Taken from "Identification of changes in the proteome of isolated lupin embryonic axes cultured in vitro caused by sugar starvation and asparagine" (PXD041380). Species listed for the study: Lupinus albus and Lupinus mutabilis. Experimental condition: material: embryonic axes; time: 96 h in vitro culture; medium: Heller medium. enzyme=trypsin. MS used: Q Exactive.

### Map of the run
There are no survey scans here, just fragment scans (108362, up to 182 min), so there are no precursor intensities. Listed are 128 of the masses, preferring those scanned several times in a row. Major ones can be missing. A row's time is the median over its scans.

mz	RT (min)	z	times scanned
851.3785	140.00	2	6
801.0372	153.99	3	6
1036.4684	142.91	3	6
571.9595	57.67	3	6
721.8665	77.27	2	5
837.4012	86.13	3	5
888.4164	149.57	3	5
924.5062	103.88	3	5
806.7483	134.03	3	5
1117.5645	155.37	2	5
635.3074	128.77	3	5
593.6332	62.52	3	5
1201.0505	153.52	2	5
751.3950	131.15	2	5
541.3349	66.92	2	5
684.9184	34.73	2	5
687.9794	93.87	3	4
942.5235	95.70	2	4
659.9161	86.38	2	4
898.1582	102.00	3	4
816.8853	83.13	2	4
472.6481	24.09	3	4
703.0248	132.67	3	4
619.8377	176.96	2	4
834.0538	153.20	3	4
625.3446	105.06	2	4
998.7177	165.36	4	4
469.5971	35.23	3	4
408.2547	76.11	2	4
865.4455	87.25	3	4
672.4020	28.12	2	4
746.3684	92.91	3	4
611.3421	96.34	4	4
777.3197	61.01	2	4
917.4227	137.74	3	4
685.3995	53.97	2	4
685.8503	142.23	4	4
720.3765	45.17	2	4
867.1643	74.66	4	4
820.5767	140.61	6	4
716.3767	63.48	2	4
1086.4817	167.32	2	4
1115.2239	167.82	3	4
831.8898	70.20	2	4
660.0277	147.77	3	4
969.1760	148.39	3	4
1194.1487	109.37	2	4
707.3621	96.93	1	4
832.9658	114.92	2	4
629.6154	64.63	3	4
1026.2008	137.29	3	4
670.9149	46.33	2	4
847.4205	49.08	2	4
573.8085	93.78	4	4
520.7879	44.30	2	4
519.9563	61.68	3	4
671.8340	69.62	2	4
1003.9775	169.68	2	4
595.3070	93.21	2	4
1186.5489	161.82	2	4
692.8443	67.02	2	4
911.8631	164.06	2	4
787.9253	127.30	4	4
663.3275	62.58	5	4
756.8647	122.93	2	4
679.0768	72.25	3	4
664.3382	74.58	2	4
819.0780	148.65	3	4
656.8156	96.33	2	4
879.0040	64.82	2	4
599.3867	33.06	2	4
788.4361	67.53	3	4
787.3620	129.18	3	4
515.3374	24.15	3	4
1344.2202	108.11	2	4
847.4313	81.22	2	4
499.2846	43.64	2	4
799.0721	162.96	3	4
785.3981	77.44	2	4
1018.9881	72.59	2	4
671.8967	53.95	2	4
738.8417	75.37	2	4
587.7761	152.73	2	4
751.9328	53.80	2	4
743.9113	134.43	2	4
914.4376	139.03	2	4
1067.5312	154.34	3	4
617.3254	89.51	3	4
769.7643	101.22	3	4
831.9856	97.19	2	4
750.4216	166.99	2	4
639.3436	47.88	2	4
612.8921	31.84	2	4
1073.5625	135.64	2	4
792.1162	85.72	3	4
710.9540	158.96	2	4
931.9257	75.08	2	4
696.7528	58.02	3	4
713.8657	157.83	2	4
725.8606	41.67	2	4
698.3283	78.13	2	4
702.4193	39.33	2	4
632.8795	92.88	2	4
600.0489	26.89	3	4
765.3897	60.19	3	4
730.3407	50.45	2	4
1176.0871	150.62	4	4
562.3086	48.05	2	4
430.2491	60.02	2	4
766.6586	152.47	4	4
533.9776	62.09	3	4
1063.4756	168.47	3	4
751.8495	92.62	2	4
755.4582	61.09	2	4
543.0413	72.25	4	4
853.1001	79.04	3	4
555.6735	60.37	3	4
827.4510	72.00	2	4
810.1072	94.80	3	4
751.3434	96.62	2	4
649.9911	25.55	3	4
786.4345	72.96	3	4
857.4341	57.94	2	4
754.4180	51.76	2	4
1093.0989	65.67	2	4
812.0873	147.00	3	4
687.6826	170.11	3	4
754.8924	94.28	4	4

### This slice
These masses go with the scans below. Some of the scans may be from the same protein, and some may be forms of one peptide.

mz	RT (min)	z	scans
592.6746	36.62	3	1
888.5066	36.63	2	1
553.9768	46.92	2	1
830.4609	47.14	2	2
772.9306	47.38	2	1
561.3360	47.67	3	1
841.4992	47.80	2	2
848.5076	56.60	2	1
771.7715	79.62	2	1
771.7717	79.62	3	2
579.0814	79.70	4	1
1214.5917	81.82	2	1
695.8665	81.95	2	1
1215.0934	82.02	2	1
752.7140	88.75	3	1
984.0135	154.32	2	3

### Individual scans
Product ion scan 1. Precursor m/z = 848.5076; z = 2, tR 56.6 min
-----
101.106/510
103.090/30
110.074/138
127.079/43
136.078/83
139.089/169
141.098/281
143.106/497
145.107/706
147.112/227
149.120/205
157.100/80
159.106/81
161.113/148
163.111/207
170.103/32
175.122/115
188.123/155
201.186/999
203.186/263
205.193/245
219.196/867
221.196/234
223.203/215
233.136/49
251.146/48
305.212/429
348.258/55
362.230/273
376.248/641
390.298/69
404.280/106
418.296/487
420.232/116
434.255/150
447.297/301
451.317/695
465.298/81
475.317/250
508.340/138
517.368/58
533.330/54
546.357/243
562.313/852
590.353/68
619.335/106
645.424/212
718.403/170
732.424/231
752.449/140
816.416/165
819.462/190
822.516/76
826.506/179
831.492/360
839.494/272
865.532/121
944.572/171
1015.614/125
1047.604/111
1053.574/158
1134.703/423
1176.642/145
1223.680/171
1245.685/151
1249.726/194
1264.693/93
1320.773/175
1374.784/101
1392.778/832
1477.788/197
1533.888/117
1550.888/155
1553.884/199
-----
Call: [+304.2054]-AAN[+0.9840]GIVIATEK[+304.2054]
Confidence: 99%
What each peak is: y1 = 451.317 | y4 = 752.449 | y5 = 865.532 | y8 = 1134.703 | y9 = 1249.726 | y10 = 1320.773 | b1 = 376.248 | b3 = 562.313 | b4 = 619.335 | b5 = 732.424 | b6 = 831.492 | b7 = 944.572 | b8 = 1015.614 | b10 = 1245.685 | a1 = 348.258 | precursor-H2O^2+ = 839.494 | cleaved tag = 305.212

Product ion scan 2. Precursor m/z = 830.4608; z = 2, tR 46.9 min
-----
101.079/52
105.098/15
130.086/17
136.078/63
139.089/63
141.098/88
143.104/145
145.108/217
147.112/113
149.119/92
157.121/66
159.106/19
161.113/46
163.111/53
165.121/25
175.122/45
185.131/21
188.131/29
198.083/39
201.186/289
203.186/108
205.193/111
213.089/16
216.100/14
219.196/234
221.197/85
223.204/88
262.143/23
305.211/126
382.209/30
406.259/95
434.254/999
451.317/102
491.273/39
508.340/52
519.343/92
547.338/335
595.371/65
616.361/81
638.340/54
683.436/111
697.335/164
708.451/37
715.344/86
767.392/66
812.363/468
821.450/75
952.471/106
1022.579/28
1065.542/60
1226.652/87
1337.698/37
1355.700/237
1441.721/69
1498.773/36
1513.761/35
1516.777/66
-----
Call: [+304.2054]-EGFEGQISGK[+304.2054]
Confidence: 99%
What each peak is: y1 = 451.317 | y2 = 508.340 | y3 = 595.371 | y4 = 708.451 | y7 = 1022.579 | y9 = 1226.652 | b1 = 434.254 | b2 = 491.273 | b3 = 638.340 | b4 = 767.392 | b6 = 952.471 | b7 = 1065.542 | a1 = 406.259 | precursor-H2O^2+ = 821.450 | cleaved tag = 305.211

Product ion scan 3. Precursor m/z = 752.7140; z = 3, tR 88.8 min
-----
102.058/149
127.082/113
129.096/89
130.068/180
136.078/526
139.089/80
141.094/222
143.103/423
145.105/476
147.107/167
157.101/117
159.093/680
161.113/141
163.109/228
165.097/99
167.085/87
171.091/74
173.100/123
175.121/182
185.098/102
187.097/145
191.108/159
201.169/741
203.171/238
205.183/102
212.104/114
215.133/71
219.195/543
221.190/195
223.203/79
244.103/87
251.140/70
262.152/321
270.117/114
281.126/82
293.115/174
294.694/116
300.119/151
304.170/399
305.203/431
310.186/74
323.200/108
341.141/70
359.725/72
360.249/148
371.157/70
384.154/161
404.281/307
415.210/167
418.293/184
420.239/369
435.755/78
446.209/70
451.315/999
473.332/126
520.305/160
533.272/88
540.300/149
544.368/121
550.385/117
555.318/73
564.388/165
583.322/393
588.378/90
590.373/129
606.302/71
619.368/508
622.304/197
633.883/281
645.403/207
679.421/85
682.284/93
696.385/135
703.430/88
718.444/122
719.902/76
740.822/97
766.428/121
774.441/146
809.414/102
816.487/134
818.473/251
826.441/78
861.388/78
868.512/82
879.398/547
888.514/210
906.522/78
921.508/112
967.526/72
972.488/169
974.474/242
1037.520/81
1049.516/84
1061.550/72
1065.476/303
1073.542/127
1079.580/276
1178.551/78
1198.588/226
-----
Call: [+304.2054]-NGETGDWIGTFEGHK[+304.2054]
Confidence: 90%
What each peak is: y1 = 451.315 | y2 = 588.378 | y2^2+ = 294.694 | y3 = 645.403 | y3^2+ = 323.200 | y4 = 774.441 | y5 = 921.508 | y7 = 1079.580 | y7^2+ = 540.300 | y7-H2O = 1061.550 | b6-NH3 = 861.388 | imm. W = 159.093

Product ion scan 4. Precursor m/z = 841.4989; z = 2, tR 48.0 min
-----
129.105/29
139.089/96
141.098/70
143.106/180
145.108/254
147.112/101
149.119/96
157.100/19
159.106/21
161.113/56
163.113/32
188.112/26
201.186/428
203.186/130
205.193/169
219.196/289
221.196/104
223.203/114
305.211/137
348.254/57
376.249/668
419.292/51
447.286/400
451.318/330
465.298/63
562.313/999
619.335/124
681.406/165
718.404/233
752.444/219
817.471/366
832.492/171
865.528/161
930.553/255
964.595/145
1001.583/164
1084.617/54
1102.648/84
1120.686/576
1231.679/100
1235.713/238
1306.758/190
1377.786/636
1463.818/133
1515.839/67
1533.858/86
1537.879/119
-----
Call: [+304.2054]-AAN[+0.9840]GVVIATEK[+304.2054]
Confidence: 99%
What each peak is: y1 = 451.318 | y3 = 681.406 | y4 = 752.444 | y5 = 865.528 | y6 = 964.595 | y8 = 1120.686 | y9 = 1235.713 | y10 = 1306.758 | b1 = 376.249 | b2 = 447.286 | b3 = 562.313 | b4 = 619.335 | b5 = 718.404 | b6 = 817.471 | b7 = 930.553 | b8 = 1001.583 | b9 = 1102.648 | b10 = 1231.679 | a1 = 348.254 | a2 = 419.292 | precursor-H2O^2+ = 832.492 | cleaved tag = 305.211

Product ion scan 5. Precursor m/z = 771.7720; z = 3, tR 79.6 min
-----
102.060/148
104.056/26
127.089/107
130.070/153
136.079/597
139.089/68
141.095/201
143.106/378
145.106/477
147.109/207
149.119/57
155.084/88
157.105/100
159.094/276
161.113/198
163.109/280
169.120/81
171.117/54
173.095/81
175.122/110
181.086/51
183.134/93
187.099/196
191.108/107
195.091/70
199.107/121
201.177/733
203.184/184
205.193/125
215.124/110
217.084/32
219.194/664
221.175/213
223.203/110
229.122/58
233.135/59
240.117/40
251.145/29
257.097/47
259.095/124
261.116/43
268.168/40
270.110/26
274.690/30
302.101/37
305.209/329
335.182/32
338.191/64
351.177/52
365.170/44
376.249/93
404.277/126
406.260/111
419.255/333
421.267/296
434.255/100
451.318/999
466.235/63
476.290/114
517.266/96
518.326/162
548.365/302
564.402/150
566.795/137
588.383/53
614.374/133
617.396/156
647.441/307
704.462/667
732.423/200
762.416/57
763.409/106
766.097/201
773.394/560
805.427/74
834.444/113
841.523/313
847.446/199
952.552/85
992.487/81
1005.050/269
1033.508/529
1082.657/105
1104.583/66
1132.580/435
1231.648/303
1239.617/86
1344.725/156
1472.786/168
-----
Call: [+304.2054]-NVVDDGEVVLQHGPVK[+304.2054]
Confidence: 98%
What each peak is: y1 = 451.318 | y3 = 647.441 | y4 = 704.462 | y5 = 841.523 | y5^2+ = 421.267 | y7 = 1082.657 | b1 = 419.255 | b2 = 518.326 | b3 = 617.396 | b4 = 732.423 | b5 = 847.446 | b7 = 1033.508 | b8 = 1132.580 | b9 = 1231.648 | b10 = 1344.725 | b11 = 1472.786 | b12^2+ = 805.427 | y6-NH3 = 952.552 | a8 = 1104.583 | precursor-NH3^3+ = 766.097 | int. DGE = 302.101

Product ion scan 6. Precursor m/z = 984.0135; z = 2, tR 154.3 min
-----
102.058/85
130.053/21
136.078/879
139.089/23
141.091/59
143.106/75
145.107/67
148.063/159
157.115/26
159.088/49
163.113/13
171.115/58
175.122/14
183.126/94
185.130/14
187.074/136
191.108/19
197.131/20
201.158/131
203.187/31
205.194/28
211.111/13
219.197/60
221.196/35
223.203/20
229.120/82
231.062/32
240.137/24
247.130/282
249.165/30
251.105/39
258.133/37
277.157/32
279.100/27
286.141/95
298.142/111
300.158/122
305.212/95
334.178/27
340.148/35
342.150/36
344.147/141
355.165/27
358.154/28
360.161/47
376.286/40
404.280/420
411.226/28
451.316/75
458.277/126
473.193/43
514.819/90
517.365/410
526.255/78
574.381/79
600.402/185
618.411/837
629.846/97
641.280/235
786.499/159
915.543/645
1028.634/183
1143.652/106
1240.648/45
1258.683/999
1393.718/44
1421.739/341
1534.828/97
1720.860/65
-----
Call: [+304.2054]-VLTPAEIDDYLGEVE
Confidence: 99%
What each peak is: y2 = 247.130 | b1 = 404.280 | b2 = 517.365 | b3 = 618.411 | b5 = 786.499 | b6 = 915.543 | b7 = 1028.634 | b8 = 1143.652 | b9 = 1258.683 | b10 = 1421.739 | b11 = 1534.828 | y2-H2O = 229.120 | b3-H2O = 600.402 | a1 = 376.286 | int. DD = 231.062 | int. DY = 279.100 | int. GEV = 286.141 | int. PAE = 298.142 | int. YLG = 334.178 | int. IDD = 344.147 | int. PAEI = 411.226 | int. PAEIDD = 641.280 | cleaved tag = 305.212

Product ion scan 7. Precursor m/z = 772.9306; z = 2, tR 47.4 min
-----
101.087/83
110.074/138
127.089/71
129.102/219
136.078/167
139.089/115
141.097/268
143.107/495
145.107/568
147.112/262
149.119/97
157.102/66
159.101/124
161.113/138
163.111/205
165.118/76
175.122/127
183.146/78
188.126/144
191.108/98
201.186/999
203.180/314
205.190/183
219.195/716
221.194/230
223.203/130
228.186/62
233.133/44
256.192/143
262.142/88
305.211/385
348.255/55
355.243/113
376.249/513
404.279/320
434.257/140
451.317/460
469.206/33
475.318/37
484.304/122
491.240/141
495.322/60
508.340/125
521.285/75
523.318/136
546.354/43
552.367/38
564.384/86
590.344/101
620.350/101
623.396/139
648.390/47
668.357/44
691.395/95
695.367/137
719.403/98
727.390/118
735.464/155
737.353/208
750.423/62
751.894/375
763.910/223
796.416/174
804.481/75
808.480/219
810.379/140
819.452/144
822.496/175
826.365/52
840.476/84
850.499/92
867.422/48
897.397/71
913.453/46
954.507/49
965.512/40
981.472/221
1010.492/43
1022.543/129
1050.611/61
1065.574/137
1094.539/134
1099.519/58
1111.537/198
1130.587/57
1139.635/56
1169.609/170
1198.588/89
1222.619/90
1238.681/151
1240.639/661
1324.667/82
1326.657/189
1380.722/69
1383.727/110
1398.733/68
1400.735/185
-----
Call: [+304.2054]-AFGDDGNLK[+304.2054]
Confidence: 99%
What each peak is: y1 = 451.317 | y4 = 735.464 | y5 = 850.499 | y6 = 965.512 | y7 = 1022.543 | y8 = 1169.609 | b1 = 376.249 | b2 = 523.318 | b4 = 695.367 | b6 = 867.422 | b7 = 981.472 | b8 = 1094.539 | a1 = 348.255 | a2 = 495.322 | cleaved tag = 305.211

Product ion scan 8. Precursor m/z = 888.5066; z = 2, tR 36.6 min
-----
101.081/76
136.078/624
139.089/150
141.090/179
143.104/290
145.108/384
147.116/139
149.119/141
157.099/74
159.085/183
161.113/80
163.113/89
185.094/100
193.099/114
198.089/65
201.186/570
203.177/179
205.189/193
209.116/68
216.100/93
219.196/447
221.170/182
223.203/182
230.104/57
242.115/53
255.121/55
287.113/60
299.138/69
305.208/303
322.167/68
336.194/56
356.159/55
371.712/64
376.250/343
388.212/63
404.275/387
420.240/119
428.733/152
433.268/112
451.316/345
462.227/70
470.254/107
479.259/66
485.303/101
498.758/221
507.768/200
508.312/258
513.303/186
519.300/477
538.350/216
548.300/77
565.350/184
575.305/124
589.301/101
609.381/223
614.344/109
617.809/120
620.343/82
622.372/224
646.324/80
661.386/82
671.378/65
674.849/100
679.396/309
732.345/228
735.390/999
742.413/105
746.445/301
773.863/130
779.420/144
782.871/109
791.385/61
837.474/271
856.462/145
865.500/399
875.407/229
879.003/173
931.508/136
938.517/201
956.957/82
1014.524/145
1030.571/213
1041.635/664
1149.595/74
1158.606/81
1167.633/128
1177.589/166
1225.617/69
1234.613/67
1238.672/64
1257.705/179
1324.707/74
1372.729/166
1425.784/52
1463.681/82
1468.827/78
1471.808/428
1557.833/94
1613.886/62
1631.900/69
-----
Call: [+304.2054]-VDTDPVVHASK[+304.2054]
Confidence: 99%
What each peak is: y1 = 451.316 | y2 = 538.350 | y3 = 609.381 | y4 = 746.445 | y7 = 1041.635 | y9 = 1257.705 | y10 = 1372.729 | b1 = 404.275 | b2 = 519.300 | b4 = 735.390 | b6 = 931.508 | b7 = 1030.571 | b8 = 1167.633 | b9 = 1238.672 | y9-H2O^2+ = 620.343 | b8-H2O^2+ = 575.305

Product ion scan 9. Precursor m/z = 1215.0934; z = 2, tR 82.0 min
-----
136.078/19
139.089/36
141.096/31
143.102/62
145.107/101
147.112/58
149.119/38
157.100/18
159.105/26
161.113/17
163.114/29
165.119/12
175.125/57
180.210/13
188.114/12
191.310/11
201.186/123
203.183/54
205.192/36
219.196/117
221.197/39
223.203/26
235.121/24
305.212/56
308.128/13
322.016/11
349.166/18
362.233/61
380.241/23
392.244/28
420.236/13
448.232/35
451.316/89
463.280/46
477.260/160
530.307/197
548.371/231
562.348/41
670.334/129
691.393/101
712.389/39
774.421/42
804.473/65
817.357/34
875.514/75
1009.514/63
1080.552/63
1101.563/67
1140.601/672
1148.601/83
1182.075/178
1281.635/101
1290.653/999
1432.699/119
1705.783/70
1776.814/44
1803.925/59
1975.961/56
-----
Call: [+304.2054]-SYDM[+15.9949]PC[+45.9877]TVESASLEPK[+304.2054] at M+2
Confidence: 65%
What each peak is: y1 = 451.316 | y2 = 548.371 | b1 = 392.244 | b3 = 670.334 | imm. Y = 136.078 | cleaved tag = 305.212

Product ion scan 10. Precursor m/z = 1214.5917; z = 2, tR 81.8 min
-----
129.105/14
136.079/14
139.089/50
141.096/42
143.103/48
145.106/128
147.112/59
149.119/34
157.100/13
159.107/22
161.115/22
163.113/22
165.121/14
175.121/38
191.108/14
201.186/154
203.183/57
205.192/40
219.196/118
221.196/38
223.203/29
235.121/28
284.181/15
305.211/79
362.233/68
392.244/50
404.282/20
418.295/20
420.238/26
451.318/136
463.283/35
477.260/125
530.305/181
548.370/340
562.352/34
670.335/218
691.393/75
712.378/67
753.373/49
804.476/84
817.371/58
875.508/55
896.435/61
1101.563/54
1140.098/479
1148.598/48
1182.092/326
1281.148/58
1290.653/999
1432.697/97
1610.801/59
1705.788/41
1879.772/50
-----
Call: [+304.2054]-SYDM[+15.9949]PC[+45.9877]TVESASLEPK[+304.2054] at M+1
Confidence: 75%
What each peak is: y1 = 451.318 | y2 = 548.370 | y12 = 1610.801 | b1 = 392.244 | b3 = 670.335 | b4 = 817.371 | b4-CH4SO = 753.373 | precursor-CH4SO^2+ = 1182.092 | cleaved tag = 305.211

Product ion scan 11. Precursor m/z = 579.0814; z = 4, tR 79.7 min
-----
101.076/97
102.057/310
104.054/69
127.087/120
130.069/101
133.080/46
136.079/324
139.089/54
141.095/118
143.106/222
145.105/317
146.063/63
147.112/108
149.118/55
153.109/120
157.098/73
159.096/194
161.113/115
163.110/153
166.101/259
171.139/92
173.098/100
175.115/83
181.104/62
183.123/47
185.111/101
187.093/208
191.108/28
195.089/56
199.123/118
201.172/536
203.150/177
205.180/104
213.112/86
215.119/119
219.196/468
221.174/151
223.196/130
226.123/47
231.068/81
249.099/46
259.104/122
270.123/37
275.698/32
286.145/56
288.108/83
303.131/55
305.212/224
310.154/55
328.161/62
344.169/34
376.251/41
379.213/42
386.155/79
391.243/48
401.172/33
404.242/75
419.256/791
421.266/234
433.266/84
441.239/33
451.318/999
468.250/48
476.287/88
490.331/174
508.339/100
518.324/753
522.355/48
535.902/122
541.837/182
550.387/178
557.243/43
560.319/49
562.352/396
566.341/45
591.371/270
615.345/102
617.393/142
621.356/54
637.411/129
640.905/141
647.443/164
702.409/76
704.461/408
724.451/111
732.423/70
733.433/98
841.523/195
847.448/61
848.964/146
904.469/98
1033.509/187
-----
The same neutral mass as scan 5, in a different charge state and at about the same time. Recurring here: scan 5's b4, b5, b7, y1, y3, y4, y5 and y5^2+.
Call: [+304.2054]-NVVDDGEVVLQHGPVK[+304.2054]
Confidence: 99%
What each peak is: y1 = 451.318 | y2 = 550.387 | y2^2+ = 275.698 | y3 = 647.443 | y4 = 704.461 | y5 = 841.523 | y5^2+ = 421.266 | y7^2+ = 541.837 | y8^2+ = 591.371 | y9^2+ = 640.905 | y13^2+ = 848.964 | b1 = 419.256 | b2 = 518.324 | b3 = 617.393 | b4 = 732.423 | b5 = 847.448 | b6 = 904.469 | b7 = 1033.509 | a2 = 490.331 | int. LQH = 379.213 | cleaved tag = 305.212

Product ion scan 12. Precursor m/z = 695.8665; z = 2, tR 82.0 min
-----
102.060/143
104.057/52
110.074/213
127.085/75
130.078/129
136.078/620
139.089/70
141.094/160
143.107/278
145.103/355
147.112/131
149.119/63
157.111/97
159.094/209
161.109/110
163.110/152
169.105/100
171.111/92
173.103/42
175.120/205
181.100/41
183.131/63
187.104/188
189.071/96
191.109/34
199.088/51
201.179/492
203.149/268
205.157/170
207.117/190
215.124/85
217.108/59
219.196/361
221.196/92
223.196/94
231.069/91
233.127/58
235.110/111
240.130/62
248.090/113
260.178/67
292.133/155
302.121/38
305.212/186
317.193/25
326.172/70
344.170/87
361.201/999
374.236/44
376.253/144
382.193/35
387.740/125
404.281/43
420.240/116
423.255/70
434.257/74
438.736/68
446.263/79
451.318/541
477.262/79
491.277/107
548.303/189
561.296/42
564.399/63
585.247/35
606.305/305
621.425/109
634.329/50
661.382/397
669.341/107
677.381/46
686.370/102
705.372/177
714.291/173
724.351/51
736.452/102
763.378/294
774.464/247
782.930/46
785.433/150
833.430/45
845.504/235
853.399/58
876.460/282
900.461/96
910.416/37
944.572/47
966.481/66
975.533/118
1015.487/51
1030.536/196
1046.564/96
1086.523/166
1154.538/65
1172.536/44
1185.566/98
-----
Call: [+304.2054]-ADDVPLDWR
Confidence: 99%
What each peak is: y1 = 175.120 | y2 = 361.201 | y5 = 686.370 | y6 = 785.433 | y7 = 900.461 | y8 = 1015.487 | b1 = 376.253 | b2 = 491.277 | b3 = 606.305 | b4 = 705.372 | b7 = 1030.536 | y2-NH3 = 344.170 | y5-NH3 = 669.341 | a4 = 677.381 | int. PLD = 326.172 | imm. W = 159.094 | cleaved tag = 305.212

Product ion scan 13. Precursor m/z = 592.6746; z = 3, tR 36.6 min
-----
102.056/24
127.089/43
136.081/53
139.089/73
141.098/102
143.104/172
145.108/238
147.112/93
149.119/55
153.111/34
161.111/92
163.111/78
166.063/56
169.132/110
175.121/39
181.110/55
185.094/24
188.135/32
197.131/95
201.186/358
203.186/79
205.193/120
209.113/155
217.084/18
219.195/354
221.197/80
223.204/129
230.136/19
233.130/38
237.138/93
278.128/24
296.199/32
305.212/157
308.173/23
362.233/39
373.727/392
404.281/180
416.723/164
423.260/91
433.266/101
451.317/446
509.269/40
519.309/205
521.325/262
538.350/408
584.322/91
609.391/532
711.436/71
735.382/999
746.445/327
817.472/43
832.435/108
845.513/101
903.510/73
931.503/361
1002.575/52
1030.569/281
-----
Same neutral mass as scan 8, in a different charge state and at about the same time. Shared peaks include that scan's b2, b4, b6, b7, y1, y2, y3 and y4.
Call: [+304.2054]-VDTDPVVHASK[+304.2054]
Confidence: 99%
What each peak is: y1 = 451.317 | y2 = 538.350 | y3 = 609.391 | y4 = 746.445 | y4^2+ = 373.727 | y5 = 845.513 | y5^2+ = 423.260 | y7^2+ = 521.325 | b1 = 404.281 | b2 = 519.309 | b4 = 735.382 | b5 = 832.435 | b6 = 931.503 | b7 = 1030.569 | b8^2+ = 584.322 | a6 = 903.510 | a7 = 1002.575 | int. PVV = 296.199 | int. VHA = 308.173 | cleaved tag = 305.212

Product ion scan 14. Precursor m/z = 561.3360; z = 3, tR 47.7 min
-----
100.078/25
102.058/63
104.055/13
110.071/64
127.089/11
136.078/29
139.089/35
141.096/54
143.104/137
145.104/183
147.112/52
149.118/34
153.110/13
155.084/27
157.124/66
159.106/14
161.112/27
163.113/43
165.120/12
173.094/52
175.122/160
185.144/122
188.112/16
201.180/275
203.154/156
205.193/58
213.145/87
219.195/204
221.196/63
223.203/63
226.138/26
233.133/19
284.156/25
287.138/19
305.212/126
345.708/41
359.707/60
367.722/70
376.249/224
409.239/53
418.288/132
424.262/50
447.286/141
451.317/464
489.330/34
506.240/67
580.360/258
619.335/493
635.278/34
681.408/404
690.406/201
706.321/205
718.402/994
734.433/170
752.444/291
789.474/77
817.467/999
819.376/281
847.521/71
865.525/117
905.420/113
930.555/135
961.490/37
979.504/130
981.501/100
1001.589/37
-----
Same neutral mass as scan 4, in a different charge state and at about the same time. The peaks in common include scan 4's b5, b6, b7, b8, y1, y3, y4 and y5.
Call: [+304.2054]-AAN[+0.9840]GVVIATEK[+304.2054]
Confidence: 95%
What each peak is: y1 = 451.317 | y2 = 580.360 | y3 = 681.408 | y4 = 752.444 | y5 = 865.525 | b1 = 376.249 | b2 = 447.286 | b4 = 619.335 | b5 = 718.402 | b6 = 817.467 | b7 = 930.555 | b8 = 1001.589 | y4-H2O = 734.433 | y4-H2O^2+ = 367.722 | y5-H2O = 847.521 | y5-H2O^2+ = 424.262 | a5 = 690.406 | a6 = 789.474 | int. AT = 173.094 | cleaved tag = 305.212

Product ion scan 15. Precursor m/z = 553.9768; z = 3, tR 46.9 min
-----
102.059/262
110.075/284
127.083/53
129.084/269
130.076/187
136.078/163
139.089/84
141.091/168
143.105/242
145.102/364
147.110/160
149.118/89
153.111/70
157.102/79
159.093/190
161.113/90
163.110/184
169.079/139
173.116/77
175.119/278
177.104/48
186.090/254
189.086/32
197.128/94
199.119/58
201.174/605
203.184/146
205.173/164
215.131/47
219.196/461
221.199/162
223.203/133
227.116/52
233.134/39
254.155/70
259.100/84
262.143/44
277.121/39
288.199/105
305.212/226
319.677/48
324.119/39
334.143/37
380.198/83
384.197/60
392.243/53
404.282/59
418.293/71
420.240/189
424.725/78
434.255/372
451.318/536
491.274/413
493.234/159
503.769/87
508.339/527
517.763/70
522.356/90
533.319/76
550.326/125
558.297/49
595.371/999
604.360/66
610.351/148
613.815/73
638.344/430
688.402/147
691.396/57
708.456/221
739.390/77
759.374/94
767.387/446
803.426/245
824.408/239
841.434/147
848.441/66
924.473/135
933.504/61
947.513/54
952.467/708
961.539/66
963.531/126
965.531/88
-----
The same neutral mass as scan 2, in a different charge state and at about the same time. Recurring here: scan 2's b2, b3, b4, b6, y1, y2, y3 and y4.
Call: [+304.2054]-EGFEGQISGK[+304.2054]
Confidence: 99%
What each peak is: y1 = 451.318 | y2 = 508.339 | y3 = 595.371 | y4 = 708.456 | b1 = 434.255 | b2 = 491.274 | b3 = 638.344 | b4 = 767.387 | b5 = 824.408 | b6 = 952.467 | a3 = 610.351 | a4 = 739.390 | a6 = 924.473 | cleaved tag = 305.212

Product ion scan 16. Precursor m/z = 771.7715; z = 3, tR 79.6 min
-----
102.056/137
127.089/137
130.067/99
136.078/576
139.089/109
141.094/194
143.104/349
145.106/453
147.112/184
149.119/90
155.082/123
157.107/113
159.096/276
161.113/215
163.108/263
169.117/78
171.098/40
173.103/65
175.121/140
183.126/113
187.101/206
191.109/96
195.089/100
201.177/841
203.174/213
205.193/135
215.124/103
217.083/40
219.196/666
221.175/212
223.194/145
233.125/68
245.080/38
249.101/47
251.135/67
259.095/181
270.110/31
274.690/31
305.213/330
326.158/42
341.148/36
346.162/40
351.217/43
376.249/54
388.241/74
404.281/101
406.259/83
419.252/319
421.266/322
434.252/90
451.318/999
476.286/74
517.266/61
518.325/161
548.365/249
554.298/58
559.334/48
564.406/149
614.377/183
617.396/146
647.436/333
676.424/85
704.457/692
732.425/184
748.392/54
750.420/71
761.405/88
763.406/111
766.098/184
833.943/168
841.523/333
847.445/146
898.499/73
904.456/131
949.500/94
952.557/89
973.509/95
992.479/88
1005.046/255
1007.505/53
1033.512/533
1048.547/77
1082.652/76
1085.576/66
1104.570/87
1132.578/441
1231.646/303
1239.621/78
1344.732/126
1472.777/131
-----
Same precursor as scan 5 and at about the same time. Shared peaks include scan 5's b10, b11, y1, y3, y4, y5, y5^2+ and y7.
Call: [+304.2054]-NVVDDGEVVLQHGPVK[+304.2054]
Confidence: 99%
What each peak is: y1 = 451.318 | y3 = 647.436 | y4 = 704.457 | y5 = 841.523 | y5^2+ = 421.266 | y7 = 1082.652 | y14^2+ = 898.499 | b1 = 419.252 | b2 = 518.325 | b3 = 617.396 | b4 = 732.425 | b5 = 847.445 | b6 = 904.456 | b7 = 1033.512 | b8 = 1132.578 | b9 = 1231.646 | b10 = 1344.732 | b11 = 1472.777 | b13^2+ = 833.943 | y6-NH3 = 952.557 | precursor-NH3^3+ = 766.098 | imm. E = 102.056 | cleaved tag = 305.213

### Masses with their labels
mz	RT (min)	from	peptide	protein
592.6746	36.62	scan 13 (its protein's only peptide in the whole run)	[+304.2054]-VDTDPVVHASK[+304.2054]	Heat shock 70 kDa protein 8 (A0AAV1YE36) (rests on one peptide)
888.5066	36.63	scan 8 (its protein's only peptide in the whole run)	[+304.2054]-VDTDPVVHASK[+304.2054]	Heat shock 70 kDa protein 8 (A0AAV1YE36) (rests on one peptide)
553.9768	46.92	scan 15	[+304.2054]-EGFEGQISGK[+304.2054]	Proteasome subunit alpha type (A0A6A4R691)
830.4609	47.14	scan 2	[+304.2054]-EGFEGQISGK[+304.2054]	Proteasome subunit alpha type (A0A6A4R691)
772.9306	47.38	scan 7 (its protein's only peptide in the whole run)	[+304.2054]-AFGDDGNLK[+304.2054]	Putative phytanoyl-CoA dioxygenase (A0A6A4PD31) (rests on one peptide)
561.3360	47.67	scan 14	[+304.2054]-AAN[+0.9840]GVVIATEK[+304.2054]	a variant or close relative of Proteasome subunit alpha type (A0A6A4R691)
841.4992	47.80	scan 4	[+304.2054]-AAN[+0.9840]GVVIATEK[+304.2054]	a variant or close relative of Proteasome subunit alpha type (A0A6A4R691)
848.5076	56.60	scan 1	[+304.2054]-AAN[+0.9840]GIVIATEK[+304.2054]	Proteasome subunit alpha type (A0A6A4R691)
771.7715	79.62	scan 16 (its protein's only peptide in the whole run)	[+304.2054]-NVVDDGEVVLQHGPVK[+304.2054]	Mitochondrial inner membrane protease subunit 2 (A0AAV1WM06) (rests on one peptide)
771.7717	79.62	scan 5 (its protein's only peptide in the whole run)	[+304.2054]-NVVDDGEVVLQHGPVK[+304.2054]	Mitochondrial inner membrane protease subunit 2 (A0AAV1WM06) (rests on one peptide)
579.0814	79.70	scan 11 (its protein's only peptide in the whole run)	[+304.2054]-NVVDDGEVVLQHGPVK[+304.2054]	Mitochondrial inner membrane protease subunit 2 (A0AAV1WM06) (rests on one peptide)
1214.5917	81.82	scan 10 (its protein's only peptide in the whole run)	[+304.2054]-SYDM[+15.9949]PC[+45.9877]TVESASLEPK[+304.2054] at M+1 (uncertain)	Serine-threonine kinase receptor-associated protein (A0A6A4NLY8), if the peptide is right (rests on one peptide)
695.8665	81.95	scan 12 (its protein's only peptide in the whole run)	[+304.2054]-ADDVPLDWR	sulfate adenylyltransferase (A0A6A5N941) (rests on one peptide)
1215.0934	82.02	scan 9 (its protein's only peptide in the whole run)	[+304.2054]-SYDM[+15.9949]PC[+45.9877]TVESASLEPK[+304.2054] at M+2 (uncertain)	Serine-threonine kinase receptor-associated protein (A0A6A4NLY8), if the peptide is right (rests on one peptide)
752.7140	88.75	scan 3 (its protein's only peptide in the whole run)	[+304.2054]-NGETGDWIGTFEGHK[+304.2054]	Serine-threonine kinase receptor-associated protein (A0A6A4NLY8) (rests on one peptide)
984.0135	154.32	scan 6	[+304.2054]-VLTPAEIDDYLGEVE	Proteasome subunit alpha type (A0A6A4R691)

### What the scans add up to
- Scans 1, 2, 4, 6, 14 and 15: 4 peptides of Proteasome subunit alpha type (Lalb_Chr01g0015471, A0A6A4R691, Lupinus albus) or of its close relatives.